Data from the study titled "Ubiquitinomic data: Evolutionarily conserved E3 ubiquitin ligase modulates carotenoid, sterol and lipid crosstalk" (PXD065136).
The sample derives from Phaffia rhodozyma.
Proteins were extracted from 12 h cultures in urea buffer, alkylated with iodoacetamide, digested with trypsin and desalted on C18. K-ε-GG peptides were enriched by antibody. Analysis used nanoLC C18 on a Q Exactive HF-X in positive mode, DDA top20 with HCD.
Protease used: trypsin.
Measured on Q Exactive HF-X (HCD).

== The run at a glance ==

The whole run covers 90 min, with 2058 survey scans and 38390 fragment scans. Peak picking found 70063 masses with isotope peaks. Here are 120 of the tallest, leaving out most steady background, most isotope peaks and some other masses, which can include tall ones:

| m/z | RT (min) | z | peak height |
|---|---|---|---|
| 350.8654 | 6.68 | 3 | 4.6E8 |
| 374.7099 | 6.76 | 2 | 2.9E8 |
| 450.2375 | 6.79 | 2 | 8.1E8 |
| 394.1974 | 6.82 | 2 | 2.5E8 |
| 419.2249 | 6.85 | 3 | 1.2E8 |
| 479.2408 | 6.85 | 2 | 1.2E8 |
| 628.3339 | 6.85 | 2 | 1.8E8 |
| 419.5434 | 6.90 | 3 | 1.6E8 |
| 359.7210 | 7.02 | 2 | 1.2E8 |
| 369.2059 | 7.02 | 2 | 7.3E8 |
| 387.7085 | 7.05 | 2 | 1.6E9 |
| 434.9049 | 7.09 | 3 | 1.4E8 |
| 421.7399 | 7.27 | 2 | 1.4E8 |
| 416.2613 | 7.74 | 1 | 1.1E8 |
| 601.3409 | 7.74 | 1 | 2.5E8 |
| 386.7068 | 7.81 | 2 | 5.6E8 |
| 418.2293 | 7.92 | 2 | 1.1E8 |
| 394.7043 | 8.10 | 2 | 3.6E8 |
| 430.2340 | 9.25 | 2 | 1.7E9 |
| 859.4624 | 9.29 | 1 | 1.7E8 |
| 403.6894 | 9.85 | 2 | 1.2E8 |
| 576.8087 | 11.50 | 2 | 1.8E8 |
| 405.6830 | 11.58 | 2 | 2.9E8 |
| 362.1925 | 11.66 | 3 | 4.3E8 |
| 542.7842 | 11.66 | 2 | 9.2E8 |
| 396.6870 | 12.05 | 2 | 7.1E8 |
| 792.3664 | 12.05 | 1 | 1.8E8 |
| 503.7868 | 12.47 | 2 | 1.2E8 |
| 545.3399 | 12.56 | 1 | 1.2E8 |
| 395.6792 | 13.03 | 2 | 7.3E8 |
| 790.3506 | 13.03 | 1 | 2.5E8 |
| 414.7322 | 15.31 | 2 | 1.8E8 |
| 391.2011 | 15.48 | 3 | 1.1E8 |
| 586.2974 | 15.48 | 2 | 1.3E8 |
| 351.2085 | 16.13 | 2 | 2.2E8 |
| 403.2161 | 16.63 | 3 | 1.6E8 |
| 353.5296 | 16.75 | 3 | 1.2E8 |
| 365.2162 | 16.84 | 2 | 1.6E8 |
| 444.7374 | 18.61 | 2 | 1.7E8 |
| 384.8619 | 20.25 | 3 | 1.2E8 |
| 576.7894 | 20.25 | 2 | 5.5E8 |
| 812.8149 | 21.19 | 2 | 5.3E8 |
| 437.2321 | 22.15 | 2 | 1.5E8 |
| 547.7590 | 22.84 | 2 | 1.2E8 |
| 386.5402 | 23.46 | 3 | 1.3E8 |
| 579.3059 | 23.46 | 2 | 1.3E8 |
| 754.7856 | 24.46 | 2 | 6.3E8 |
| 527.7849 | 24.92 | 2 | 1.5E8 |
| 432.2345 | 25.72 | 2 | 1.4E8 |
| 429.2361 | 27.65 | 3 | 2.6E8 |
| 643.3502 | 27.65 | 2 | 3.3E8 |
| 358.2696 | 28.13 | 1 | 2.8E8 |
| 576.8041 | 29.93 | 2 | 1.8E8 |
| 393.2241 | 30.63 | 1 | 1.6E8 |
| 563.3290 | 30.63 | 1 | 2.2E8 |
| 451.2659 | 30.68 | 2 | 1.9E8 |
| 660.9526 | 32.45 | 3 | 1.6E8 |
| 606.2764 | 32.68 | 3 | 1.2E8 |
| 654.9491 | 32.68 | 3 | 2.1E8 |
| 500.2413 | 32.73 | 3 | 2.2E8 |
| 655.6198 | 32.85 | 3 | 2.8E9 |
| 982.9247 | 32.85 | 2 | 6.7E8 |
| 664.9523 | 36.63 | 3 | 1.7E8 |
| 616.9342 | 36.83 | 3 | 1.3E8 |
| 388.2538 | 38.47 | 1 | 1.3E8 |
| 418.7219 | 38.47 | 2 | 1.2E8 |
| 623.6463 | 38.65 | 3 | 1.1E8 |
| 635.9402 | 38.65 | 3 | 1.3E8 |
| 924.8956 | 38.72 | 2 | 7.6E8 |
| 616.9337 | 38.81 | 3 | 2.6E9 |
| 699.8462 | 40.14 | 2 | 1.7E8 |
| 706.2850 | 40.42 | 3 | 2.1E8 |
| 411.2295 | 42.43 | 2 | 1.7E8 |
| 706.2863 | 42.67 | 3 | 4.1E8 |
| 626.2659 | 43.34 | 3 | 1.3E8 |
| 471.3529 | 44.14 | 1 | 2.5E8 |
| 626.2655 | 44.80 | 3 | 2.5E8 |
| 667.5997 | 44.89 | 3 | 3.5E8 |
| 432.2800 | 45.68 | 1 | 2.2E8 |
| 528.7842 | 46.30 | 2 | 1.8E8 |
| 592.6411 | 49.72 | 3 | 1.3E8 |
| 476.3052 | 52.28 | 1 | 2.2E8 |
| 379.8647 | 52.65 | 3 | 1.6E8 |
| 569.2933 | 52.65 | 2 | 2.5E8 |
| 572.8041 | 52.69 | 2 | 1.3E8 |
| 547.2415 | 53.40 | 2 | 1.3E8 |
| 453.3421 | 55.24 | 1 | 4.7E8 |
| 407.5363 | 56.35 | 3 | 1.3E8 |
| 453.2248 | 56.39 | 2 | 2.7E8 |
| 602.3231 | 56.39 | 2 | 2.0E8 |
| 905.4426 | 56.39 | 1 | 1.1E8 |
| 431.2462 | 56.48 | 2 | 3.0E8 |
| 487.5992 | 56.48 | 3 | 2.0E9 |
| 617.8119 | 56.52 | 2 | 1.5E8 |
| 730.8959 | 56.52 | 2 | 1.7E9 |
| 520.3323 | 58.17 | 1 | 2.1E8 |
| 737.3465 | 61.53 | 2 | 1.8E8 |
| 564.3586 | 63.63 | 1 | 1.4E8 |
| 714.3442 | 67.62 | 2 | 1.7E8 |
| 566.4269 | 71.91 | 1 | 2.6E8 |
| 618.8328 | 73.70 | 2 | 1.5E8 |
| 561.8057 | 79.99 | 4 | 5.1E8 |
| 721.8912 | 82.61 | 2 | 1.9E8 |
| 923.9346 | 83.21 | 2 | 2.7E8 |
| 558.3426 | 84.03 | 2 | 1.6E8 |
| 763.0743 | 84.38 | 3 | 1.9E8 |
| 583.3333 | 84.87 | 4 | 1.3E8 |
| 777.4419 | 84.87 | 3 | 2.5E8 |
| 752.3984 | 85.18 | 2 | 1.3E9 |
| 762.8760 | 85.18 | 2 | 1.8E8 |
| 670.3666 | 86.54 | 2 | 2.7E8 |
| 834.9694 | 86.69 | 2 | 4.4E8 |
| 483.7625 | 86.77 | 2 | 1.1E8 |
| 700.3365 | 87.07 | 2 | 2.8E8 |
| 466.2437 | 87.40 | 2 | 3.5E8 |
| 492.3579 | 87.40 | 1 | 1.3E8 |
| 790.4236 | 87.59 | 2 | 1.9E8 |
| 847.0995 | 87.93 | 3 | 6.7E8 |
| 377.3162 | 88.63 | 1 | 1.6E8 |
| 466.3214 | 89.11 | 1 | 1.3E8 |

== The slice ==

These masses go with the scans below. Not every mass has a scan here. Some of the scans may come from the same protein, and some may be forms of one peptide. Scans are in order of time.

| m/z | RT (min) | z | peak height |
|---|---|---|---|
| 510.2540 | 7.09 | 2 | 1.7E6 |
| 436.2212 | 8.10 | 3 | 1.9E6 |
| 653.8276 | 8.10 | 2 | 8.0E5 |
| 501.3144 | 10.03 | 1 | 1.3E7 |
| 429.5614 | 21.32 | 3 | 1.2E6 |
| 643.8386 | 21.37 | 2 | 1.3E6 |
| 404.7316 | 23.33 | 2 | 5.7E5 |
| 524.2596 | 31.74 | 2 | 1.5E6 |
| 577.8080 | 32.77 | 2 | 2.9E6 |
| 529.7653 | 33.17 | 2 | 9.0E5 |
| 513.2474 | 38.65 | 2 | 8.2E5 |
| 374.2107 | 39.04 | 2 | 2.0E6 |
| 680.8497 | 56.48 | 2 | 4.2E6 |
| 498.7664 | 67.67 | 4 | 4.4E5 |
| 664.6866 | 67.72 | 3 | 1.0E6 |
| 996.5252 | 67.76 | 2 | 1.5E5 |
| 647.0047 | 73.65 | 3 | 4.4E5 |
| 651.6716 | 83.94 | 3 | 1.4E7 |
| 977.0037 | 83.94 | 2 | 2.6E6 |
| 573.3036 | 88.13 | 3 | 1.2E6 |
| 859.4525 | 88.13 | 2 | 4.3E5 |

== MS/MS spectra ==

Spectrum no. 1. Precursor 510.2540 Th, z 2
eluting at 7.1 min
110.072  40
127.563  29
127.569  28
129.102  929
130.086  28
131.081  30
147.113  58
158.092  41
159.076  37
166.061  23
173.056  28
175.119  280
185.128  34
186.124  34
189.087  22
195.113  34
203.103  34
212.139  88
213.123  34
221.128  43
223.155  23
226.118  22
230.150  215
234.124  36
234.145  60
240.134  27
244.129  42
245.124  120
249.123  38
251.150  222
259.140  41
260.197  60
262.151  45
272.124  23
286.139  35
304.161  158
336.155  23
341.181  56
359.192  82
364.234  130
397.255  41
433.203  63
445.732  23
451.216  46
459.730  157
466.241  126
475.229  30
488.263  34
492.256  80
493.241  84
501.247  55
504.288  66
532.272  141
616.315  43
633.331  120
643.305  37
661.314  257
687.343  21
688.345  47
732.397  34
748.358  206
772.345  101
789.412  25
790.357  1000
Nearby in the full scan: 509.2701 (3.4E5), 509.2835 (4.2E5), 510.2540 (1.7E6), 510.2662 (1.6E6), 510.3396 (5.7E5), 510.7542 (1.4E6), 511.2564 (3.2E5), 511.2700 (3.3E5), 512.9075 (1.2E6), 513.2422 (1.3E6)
Candidate sequences:
  TKEEVEER | 99%
Peak labels:
  790.357 y6+
  175.119 y1+
  661.314 y5+
  230.150 b2+
  304.161 y2+
  459.730 y7++
  532.272 y4+
  772.345 y6-H2O+
  212.139 b2-H2O+
  359.192 b3+
  433.203 y3+
  341.181 b3-H2O+
  501.247 precursor-H2O++
  451.216 y7-NH3++
  158.092 y1-NH3+
  643.305 y5-H2O+
  213.123 b2-NH3+

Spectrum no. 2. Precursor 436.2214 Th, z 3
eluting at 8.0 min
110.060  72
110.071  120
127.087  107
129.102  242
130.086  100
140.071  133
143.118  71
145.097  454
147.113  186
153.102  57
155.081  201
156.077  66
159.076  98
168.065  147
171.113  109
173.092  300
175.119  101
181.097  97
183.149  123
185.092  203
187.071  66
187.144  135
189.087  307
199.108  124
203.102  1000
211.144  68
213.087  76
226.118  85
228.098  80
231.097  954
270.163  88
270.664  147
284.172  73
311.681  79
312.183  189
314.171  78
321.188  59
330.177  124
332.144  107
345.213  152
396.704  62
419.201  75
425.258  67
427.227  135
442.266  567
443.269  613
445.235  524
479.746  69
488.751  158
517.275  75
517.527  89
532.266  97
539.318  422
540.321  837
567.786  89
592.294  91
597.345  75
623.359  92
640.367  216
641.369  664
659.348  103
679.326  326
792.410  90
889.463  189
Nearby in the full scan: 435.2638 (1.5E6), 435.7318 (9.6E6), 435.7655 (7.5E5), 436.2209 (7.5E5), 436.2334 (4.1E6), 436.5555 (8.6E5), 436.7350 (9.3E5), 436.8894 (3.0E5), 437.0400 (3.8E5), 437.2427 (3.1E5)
Candidate sequences:
  ATASSPLSGNHHK | 99%
Peak labels:
  445.235 y8++
  145.097 a2+
  679.326 y6+
  173.092 b2+
  129.102 y1-H2O+
  155.081 b2-H2O+
  889.463 y8+
  147.113 y1+
  488.751 y9++
  110.071 immonium H
  130.086 y1-NH3+
  532.266 y10++
  592.294 y5+
  792.410 y7+
  567.786 y11++
  226.118 b3-H2O+
  284.172 y2+
  479.746 y9-H2O++

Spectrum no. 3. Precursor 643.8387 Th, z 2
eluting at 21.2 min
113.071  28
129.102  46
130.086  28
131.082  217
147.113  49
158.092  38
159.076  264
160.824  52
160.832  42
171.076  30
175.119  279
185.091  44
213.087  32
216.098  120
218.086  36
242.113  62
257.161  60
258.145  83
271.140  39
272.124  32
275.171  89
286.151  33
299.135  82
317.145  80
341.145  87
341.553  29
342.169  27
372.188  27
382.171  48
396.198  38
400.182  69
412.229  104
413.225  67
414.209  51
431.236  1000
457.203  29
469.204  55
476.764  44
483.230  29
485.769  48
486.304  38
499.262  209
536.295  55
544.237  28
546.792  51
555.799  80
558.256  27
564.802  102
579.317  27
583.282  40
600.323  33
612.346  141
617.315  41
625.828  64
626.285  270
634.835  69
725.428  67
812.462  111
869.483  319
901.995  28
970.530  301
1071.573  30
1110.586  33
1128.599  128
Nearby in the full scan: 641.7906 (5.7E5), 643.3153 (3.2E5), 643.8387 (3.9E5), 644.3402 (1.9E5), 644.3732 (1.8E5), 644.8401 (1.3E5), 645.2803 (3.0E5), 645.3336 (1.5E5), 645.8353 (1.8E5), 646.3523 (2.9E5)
Candidate sequences:
  SAGTTGSILSHQK | 99%
Peak labels:
  869.483 y8+
  970.530 y9+
  159.076 b2+
  131.082 a2+
  499.262 y4+
  612.346 y5+
  1128.599 y11+
  216.098 b3+
  812.462 y7+
  412.229 y3+
  564.802 y11++
  275.171 y2+
  258.145 y2-NH3+
  299.135 b4-H2O+
  317.145 b4+
  555.799 y11-H2O++
  400.182 b5-H2O+
  634.835 precursor-H2O++
  725.428 y6+
  257.161 y2-H2O+
  536.295 y10++
  147.113 y1+
  485.769 y9++
  129.102 y1-H2O+
  476.764 y9-H2O++
  1110.586 y11-H2O+
  600.323 y12++
  1071.573 y10+
  457.203 b6-H2O+
  544.237 b7-H2O+
  130.086 y1-NH3+

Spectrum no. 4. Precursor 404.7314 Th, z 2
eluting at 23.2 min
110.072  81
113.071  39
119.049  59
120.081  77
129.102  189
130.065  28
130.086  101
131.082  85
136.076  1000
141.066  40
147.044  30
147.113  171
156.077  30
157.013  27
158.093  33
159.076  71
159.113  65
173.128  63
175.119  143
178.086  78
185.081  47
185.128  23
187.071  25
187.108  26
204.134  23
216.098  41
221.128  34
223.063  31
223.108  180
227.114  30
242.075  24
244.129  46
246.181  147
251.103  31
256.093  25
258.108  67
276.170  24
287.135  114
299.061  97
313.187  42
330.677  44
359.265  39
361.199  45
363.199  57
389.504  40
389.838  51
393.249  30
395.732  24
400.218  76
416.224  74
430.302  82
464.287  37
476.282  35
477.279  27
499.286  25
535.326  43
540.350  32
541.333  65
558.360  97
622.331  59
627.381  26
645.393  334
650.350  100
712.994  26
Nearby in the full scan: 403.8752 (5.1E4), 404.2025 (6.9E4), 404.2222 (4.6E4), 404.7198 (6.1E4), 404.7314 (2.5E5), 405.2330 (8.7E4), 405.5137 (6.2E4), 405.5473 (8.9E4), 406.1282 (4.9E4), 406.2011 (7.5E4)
Candidate sequences:
  YSQALVK | 99%
Peak labels:
  136.076 immonium Y
  645.393 y6+
  129.102 y1-H2O+
  223.108 a2+
  147.113 y1+
  246.181 y2+
  287.135 internal-SQA
  130.086 y1-NH3+
  558.360 y5+
  430.302 y4+
  400.218 internal-SQAL
  541.333 y5-NH3+
  313.187 internal-QAL
  216.098 internal-SQ
  359.265 y3+
  251.103 b2+
  627.381 y6-H2O+
  185.128 internal-AL
Another precursor seems to contribute: GTDAAFVK (2+, m/z 404.71): b2+ 159.076, y3+ 393.249, y4+ 464.287, y5+ 535.326, y6+ 650.350

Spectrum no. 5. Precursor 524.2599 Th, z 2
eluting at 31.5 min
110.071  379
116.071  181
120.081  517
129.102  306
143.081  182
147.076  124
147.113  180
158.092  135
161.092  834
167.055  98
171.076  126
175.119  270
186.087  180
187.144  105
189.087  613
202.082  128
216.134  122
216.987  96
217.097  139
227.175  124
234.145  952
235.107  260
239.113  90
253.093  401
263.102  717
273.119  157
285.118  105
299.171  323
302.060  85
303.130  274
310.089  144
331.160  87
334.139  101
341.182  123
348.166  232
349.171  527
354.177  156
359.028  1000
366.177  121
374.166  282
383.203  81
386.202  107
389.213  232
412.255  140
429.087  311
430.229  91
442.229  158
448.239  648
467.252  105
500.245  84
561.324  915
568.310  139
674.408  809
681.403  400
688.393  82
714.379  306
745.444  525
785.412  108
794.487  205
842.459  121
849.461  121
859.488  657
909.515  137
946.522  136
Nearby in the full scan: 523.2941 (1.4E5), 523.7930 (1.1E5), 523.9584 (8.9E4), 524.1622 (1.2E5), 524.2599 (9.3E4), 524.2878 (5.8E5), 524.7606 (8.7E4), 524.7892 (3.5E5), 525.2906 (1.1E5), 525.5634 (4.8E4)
Candidate sequences:
  FDAPVEK[+114.0429]Q | 90%
Peak labels:
  263.102 b2+
  120.081 immonium F
  714.379 y5+
  235.107 a2+
  389.213 y2+
  147.076 y1+
  785.412 y6+
  334.139 b3+
  500.245 y3-H2O+

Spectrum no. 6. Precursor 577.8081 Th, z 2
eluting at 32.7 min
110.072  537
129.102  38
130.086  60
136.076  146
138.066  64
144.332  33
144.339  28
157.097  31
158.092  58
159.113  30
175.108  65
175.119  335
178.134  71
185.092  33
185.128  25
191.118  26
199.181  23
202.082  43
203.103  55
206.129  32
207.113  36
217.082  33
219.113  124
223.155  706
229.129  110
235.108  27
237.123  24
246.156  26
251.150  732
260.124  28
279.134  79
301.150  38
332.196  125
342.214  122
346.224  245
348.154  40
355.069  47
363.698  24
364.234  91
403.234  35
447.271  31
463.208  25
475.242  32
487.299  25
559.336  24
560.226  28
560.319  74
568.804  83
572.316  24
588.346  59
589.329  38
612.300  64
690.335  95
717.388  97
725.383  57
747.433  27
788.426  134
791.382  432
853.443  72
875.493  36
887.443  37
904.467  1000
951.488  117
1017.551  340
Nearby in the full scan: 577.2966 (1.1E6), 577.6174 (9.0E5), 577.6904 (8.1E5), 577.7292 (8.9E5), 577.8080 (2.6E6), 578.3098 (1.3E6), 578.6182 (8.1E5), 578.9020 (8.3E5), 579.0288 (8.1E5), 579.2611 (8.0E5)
Candidate sequences:
  HLITLNQC[+57.0215]R | 99%
Peak labels:
  904.467 y7+
  251.150 b2+
  223.155 a2+
  110.072 immonium H
  791.382 y6+
  1017.551 y8+
  175.119 y1+
  346.224 b3-H2O+
  690.335 y5+
  364.234 b3+
  568.804 precursor-H2O++
  158.092 y1-NH3+
  887.443 y7-NH3+
  447.271 b4-H2O+
  560.226 y4-NH3+
  463.208 y3+

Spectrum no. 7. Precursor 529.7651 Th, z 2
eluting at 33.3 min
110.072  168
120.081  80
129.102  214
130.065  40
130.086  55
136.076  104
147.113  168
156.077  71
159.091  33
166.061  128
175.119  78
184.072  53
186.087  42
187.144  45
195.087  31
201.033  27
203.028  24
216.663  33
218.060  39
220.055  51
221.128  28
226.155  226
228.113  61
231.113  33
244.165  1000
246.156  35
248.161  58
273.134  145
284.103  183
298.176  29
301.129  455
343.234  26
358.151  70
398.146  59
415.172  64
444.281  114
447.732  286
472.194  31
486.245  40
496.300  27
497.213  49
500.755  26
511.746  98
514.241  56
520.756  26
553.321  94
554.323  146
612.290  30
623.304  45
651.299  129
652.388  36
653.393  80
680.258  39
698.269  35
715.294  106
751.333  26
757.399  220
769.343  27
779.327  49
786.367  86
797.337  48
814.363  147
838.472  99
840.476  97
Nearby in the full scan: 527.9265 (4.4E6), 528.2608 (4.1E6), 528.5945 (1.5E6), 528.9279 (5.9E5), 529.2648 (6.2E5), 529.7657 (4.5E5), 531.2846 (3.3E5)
Candidate sequences:
  YHGNWGVPK picked at isotope +1 | 99%
Peak labels:
  244.165 y2+
  301.129 b2+
  447.732 y8++
  226.155 y2-H2O+
  757.399 y7+
  129.102 y1-H2O+
  110.072 immonium H
  147.113 y1+
  814.363 b7+
  273.134 a2+
  715.294 b6+
  136.076 immonium Y
  786.367 a7+
  358.151 b3+
  415.172 internal-GNWG
  130.086 y1-NH3+
  797.337 b7-NH3+
  698.269 b6-NH3+
  159.091 immonium W
  472.194 b4+
  195.087 internal-HG
  520.756 precursor-NH3++
  343.234 y3+

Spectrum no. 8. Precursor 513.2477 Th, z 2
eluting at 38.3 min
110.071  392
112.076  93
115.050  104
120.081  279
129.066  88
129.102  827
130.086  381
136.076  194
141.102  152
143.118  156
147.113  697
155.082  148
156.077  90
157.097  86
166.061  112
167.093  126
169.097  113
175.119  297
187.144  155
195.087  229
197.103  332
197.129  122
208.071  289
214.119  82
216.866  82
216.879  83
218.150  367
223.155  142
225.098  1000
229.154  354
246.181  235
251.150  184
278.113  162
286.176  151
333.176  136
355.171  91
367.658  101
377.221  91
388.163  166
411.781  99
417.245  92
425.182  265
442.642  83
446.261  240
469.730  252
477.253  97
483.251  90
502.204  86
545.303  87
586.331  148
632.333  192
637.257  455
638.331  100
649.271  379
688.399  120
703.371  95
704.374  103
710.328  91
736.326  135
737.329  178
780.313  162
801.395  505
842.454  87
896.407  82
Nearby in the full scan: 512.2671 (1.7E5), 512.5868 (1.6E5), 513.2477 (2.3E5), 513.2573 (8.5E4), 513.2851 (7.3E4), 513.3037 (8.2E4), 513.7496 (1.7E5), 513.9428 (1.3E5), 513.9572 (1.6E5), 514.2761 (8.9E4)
Candidate sequences:
  SHYNFMVK | 99%
Peak labels:
  225.098 b2+
  129.102 y1-H2O+
  147.113 y1+
  801.395 y6+
  110.071 immonium H
  130.086 y1-NH3+
  649.271 b5+
  229.154 y2-NH3+
  197.103 a2+
  120.081 immonium F
  425.182 internal-YNF
  469.730 y7++
  246.181 y2+
  136.076 immonium Y
  388.163 b3+
  278.113 internal-YN
  780.313 b6+
  638.331 y5+
  377.221 y3+
  502.204 b4+

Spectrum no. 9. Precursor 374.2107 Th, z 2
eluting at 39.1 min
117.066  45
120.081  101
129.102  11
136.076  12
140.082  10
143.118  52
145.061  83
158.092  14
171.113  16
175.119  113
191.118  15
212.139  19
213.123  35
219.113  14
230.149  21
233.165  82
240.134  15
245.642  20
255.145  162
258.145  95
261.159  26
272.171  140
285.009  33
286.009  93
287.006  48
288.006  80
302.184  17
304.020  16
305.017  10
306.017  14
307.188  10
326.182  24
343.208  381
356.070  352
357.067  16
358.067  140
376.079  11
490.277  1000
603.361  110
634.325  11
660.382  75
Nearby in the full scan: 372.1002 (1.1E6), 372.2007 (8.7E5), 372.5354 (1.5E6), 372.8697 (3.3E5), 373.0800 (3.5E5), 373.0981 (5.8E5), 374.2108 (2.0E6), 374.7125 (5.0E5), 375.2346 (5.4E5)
Candidate sequences:
  SGLFAPR | 99%
Peak labels:
  490.277 y4+
  343.208 y3+
  255.145 y2-NH3+
  272.171 y2+
  175.119 y1+
  603.361 y5+
  120.081 immonium F
  258.145 b3+
  145.061 b2+
  233.165 internal-LF-CO
  660.382 y6+
  143.118 internal-GL-CO
  117.066 a2+
  261.159 internal-LF
  326.182 y3-NH3+
  230.149 a3+
  245.642 y4++
  302.184 y5++
  171.113 internal-GL
  191.118 internal-FA-CO
  240.134 b3-H2O+
  219.113 internal-FA
  158.092 y1-NH3+

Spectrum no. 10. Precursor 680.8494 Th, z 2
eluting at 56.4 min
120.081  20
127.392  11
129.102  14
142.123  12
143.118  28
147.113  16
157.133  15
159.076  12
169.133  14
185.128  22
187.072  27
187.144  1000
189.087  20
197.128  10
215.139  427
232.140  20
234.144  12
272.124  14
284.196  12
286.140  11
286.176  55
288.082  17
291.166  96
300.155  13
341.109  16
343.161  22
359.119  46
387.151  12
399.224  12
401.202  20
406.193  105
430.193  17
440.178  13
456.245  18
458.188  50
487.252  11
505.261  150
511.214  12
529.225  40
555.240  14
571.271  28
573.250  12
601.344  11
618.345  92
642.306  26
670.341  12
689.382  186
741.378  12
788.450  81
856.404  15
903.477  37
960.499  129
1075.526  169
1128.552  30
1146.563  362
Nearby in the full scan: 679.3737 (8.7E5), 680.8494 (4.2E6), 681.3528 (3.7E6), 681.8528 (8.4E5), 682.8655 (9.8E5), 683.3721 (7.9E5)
Candidate sequences:
  TLADGDVAIVDGSK | 99%
Peak labels:
  187.144 a2+
  215.139 b2+
  1146.563 y12+
  689.382 y7+
  1075.526 y11+
  505.261 y5+
  960.499 y10+
  406.193 y4+
  291.166 y3+
  618.345 y6+
  788.450 y8+
  286.176 b3+
  359.119 internal-ADGD
  903.477 y9+
  1128.552 y12-H2O+
  187.072 internal-AD
  185.128 internal-LA
  343.161 internal-GDVA
  401.202 b4+
  288.082 internal-DGD
  147.113 y1+
  157.133 internal-LA-CO
  555.240 b6-H2O+
  272.124 internal-GDV
  129.102 y1-H2O+
  300.155 internal-LAD
  387.151 internal-DGDV
  159.076 internal-AD-CO
  573.250 b6+
  399.224 internal-DVAI
  284.196 internal-VAI
  234.144 y2+
  487.252 y5-H2O+
  286.140 internal-DVA
  197.128 b2-H2O+

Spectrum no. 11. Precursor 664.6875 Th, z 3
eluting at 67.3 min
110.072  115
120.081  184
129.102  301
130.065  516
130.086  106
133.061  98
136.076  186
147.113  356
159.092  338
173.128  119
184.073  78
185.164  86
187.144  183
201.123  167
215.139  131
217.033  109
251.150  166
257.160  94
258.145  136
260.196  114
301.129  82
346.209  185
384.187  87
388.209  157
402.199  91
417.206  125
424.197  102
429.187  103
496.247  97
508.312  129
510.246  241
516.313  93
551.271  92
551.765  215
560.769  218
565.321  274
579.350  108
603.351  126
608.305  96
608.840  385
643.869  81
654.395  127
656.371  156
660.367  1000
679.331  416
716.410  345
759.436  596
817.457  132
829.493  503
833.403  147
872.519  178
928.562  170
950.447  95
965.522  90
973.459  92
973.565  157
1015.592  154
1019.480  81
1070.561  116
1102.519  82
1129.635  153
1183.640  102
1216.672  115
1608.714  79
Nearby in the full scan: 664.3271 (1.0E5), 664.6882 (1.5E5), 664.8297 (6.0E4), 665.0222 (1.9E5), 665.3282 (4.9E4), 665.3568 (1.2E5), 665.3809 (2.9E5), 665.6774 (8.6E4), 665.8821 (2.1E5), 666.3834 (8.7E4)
Candidate sequences:
  LHHYQPGWTLVGSGLAQK | 99%
Peak labels:
  660.367 y7+
  759.436 y8+
  679.331 b5+
  608.840 y12++
  147.113 y1+
  159.092 immonium W
  129.102 y1-H2O+
  510.246 b8++
  560.769 b9++
  551.765 b9-H2O++
  136.076 immonium Y
  346.209 y3+
  187.144 internal-TL-CO
  872.519 y9+
  251.150 b2+
  388.209 b3+
  973.565 y10+
  833.403 b7+
  258.145 y2-NH3+
  215.139 internal-TL
  603.351 y6+
  417.206 b7++
  110.072 immonium H
  1216.672 y12+
  130.086 y1-NH3+
  429.187 internal-HYQ
  608.305 b10-H2O++
  257.160 y2-H2O+
  516.313 y5+
  551.271 b4+
  301.129 internal-HY
  1102.519 b9-H2O+
  1019.480 b8+
Another precursor seems to contribute: LSNSVLHATFLK (2+, m/z 665.38): b2+ 201.123, y2+ 260.196, b4+ 402.199, y4+ 508.312, y5+ 579.350, y6+ 716.410, y7+ 829.493, y8+ 928.562, y9+ 1015.592, b10+ 1070.561, y10+ 1129.635, b11+ 1183.640

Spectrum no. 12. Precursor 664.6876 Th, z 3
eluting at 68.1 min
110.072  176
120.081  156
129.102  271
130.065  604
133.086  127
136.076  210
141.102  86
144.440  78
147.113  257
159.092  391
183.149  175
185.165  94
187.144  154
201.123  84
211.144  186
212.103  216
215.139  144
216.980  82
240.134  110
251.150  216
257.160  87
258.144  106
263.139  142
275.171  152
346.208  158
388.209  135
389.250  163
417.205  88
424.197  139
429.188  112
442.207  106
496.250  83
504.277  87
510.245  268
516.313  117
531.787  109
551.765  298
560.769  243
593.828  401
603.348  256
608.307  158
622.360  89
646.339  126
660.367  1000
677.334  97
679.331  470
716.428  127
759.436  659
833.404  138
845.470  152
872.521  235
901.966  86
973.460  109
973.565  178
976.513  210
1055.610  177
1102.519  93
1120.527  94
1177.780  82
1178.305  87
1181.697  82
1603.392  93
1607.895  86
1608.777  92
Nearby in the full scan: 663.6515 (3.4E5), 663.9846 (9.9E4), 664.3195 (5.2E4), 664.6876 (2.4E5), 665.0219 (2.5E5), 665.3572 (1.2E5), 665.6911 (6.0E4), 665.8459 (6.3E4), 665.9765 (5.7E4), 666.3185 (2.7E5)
The same precursor as scan 11. The peaks in common include scan 11's y1+, y3+, y5+, y6+, y7+, y8+, y9+ and y10+.
Candidate sequences:
  LHHYQPGWTLVGSGLAQK | 99%
Peak labels:
  660.367 y7+
  759.436 y8+
  679.331 b5+
  159.092 immonium W
  551.765 b9-H2O++
  129.102 y1-H2O+
  510.245 b8++
  147.113 y1+
  603.348 y6+
  560.769 b9++
  872.521 y9+
  251.150 b2+
  136.076 immonium Y
  973.565 y10+
  110.072 immonium H
  608.307 b10-H2O++
  346.208 y3+
  187.144 internal-TL-CO
  275.171 y2+
  215.139 internal-TL
  833.404 b7+
  388.209 b3+
  516.313 y5+
  429.188 internal-HYQ
  442.207 internal-PGWT
  258.144 y2-NH3+
  1120.527 b9+
  1102.519 b9-H2O+
  417.205 b7++
  257.160 y2-H2O+

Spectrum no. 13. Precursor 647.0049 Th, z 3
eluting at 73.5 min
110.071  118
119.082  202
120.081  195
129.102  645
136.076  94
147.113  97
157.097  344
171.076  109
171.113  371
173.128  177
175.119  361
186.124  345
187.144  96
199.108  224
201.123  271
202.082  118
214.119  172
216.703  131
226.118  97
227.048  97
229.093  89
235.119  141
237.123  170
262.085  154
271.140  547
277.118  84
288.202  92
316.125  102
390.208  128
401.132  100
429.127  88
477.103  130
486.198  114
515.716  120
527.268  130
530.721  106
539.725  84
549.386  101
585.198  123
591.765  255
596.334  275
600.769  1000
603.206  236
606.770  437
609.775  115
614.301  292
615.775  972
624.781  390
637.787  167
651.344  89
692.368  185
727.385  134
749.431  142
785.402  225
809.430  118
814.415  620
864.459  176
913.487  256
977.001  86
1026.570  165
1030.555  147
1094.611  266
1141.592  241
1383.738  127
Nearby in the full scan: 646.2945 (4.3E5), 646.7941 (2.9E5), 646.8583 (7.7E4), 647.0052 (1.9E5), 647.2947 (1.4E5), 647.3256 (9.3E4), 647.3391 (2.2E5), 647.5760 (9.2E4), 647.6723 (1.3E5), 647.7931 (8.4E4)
Candidate sequences:
  GVNVSNNLDLVSLSHTNR | 99%
Peak labels:
  129.102 a2+
  814.415 y7+
  271.140 b3+
  175.119 y1+
  157.097 b2+
  614.301 y5+
  913.487 y8+
  1141.592 y10+
  785.402 y14++
  1026.570 y9+
  727.385 y6+
  527.268 y4+
  390.208 y3+
  110.071 immonium H
  316.125 internal-SNN

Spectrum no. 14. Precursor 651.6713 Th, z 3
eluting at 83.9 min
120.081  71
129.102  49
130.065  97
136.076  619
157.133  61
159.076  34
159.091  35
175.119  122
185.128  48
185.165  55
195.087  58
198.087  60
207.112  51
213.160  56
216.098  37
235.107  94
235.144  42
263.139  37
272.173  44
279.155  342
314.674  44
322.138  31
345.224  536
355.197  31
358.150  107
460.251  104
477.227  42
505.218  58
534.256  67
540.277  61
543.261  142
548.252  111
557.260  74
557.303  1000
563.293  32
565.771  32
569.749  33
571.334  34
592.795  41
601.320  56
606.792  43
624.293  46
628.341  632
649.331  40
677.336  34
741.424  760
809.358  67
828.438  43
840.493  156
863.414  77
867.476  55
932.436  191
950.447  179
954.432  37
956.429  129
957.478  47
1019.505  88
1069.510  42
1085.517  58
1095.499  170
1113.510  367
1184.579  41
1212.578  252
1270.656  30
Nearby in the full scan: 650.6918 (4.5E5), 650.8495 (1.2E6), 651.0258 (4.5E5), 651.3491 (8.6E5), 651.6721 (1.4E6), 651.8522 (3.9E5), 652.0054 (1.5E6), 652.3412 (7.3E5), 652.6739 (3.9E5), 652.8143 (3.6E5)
Candidate sequences:
  TGLGPHGGWSYVLAPDGIR | 98%
Peak labels:
  557.303 y5+
  741.424 y7+
  628.341 y6+
  136.076 immonium Y
  345.224 y3+
  1113.510 b11+
  279.155 y5++
  1212.578 b12+
  932.436 b10-H2O+
  950.447 b10+
  1095.499 b11-H2O+
  840.493 y8+
  175.119 y1+
  548.252 b11-H2O++
  460.251 y4+
  863.414 b9+
  557.260 b11++
  540.277 y5-NH3+
  157.133 internal-LA-CO
  1085.517 a11+
  195.087 internal-HG
  213.160 internal-VL
  185.165 internal-VL-CO
  185.128 internal-LA
  314.674 y6++
  606.792 b12++
  235.144 internal-YV-CO
  1184.579 a12+
  263.139 internal-YV
  159.091 immonium W
  159.076 b2+
  677.336 b8+
  563.293 b6+

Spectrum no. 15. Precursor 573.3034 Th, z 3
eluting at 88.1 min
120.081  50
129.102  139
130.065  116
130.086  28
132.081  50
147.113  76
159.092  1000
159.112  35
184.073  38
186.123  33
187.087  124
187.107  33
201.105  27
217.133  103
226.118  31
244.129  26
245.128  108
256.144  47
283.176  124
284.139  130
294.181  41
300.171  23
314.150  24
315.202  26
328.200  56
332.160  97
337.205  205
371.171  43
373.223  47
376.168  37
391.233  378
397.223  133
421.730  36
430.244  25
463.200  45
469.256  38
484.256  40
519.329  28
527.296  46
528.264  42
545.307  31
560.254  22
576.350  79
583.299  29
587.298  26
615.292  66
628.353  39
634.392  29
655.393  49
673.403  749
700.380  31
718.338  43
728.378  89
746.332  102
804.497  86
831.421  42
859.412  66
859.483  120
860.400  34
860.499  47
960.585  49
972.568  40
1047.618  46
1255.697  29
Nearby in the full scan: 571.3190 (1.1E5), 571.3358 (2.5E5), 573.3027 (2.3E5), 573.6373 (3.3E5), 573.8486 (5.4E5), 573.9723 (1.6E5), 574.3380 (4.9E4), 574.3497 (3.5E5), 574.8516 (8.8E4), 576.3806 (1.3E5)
Candidate sequences:
  MPFSPWLWPGKPFK | 99%
Peak labels:
  159.092 immonium W
  673.403 y6+
  391.233 y3+
  337.205 y6++
  129.102 y1-H2O+
  397.223 internal-PWL
  284.139 internal-PW
  283.176 internal-PGK
  859.483 y7+
  245.128 internal-PF
  217.133 internal-PF-CO
  746.332 b6+
  332.160 internal-PFS
  728.378 internal-PFSPWL
  576.350 y5+
  147.113 y1+
  615.292 internal-PFSPW
  859.412 b7+
  120.081 immonium F
  256.144 internal-PW-CO
  373.223 y3-H2O+
  527.296 internal-PGKPF
  463.200 b4+
  718.338 a6+
  371.171 internal-SPW
  831.421 a7+
  294.181 y2+
  972.568 y8+
  484.256 internal-SPWL
  628.353 y10++
  469.256 internal-WPGK
  376.168 b3+
  421.730 y7-NH3++
  186.123 internal-GK
  583.299 internal-PWLW
  1255.697 y10+
  519.329 y4+
  130.086 y1-NH3+
  201.105 a2+
  430.244 y7++
  314.150 internal-PFS-H2O
  300.171 internal-WL
  560.254 b5+

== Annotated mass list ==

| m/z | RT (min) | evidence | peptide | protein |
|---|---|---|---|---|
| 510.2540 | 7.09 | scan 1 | TKEEVEER | Ribosomal protein l2 (A0A0F7SVE6) |
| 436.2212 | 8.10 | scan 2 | ATASSPLSGNHHK | Sulfide:quinone oxidoreductase, mitochondrial (A0A0F7SFF2) |
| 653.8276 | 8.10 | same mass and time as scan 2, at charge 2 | ATASSPLSGNHHK | Sulfide:quinone oxidoreductase, mitochondrial (A0A0F7SFF2) |
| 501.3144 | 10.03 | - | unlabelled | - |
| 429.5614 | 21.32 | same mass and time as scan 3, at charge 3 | SAGTTGSILSHQK | Ribosomal protein l2 (A0A0F7SVE6) |
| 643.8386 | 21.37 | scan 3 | SAGTTGSILSHQK | Ribosomal protein l2 (A0A0F7SVE6) |
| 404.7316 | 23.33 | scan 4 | YSQALVK | Sulfide:quinone oxidoreductase, mitochondrial (A0A0F7SFF2) |
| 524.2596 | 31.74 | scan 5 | FDAPVEK[+114.0429]Q | Sulfide:quinone oxidoreductase, mitochondrial (A0A0F7SFF2) |
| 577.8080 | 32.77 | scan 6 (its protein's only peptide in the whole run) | HLITLNQC[+57.0215]R | RmlC-like jelly roll fold (A0A0F7SMV2) (rests on one peptide) |
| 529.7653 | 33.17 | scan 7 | YHGNWGVPK picked at isotope +1 | Ribosomal protein l2 (A0A0F7SVE6) |
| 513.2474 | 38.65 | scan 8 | SHYNFMVK | Sulfide:quinone oxidoreductase, mitochondrial (A0A0F7SFF2) |
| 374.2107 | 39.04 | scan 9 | SGLFAPR | Sulfide:quinone oxidoreductase, mitochondrial (A0A0F7SFF2) |
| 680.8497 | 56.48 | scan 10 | TLADGDVAIVDGSK | Sulfide:quinone oxidoreductase, mitochondrial (A0A0F7SFF2) |
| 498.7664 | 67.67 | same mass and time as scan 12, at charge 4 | LHHYQPGWTLVGSGLAQK | Sulfide:quinone oxidoreductase, mitochondrial (A0A0F7SFF2) |
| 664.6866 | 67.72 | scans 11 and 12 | LHHYQPGWTLVGSGLAQK | Sulfide:quinone oxidoreductase, mitochondrial (A0A0F7SFF2) |
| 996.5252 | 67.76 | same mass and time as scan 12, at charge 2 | LHHYQPGWTLVGSGLAQK | Sulfide:quinone oxidoreductase, mitochondrial (A0A0F7SFF2) |
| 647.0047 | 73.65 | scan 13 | GVNVSNNLDLVSLSHTNR | Sulfide:quinone oxidoreductase, mitochondrial (A0A0F7SFF2) |
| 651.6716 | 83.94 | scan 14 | TGLGPHGGWSYVLAPDGIR | Ribosomal protein l2 (A0A0F7SVE6) |
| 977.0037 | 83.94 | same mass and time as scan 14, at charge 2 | TGLGPHGGWSYVLAPDGIR | Ribosomal protein l2 (A0A0F7SVE6) |
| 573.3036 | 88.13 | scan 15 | MPFSPWLWPGKPFK | Ribosomal protein l2 (A0A0F7SVE6) |
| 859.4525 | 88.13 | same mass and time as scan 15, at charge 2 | MPFSPWLWPGKPFK | Ribosomal protein l2 (A0A0F7SVE6) |

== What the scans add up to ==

- Scans 1, 3, 7, 14 and 15: 5 peptides of Ribosomal protein l2 (A0A0F7SVE6, Phaffia rhodozyma). These scans cover residues 126-134, 143-156, 222-240, 268-275 and 427-439 of its 566 residues.
- Scans 2, 4, 5, 8, 9, 10, 11, 12 and 13: 8 peptides of Sulfide:quinone oxidoreductase, mitochondrial (A0A0F7SFF2, Phaffia rhodozyma). These scans cover residues 12-24, 51-82, 231-237, 243-260, 415-422 and 429-443 of its 443 residues.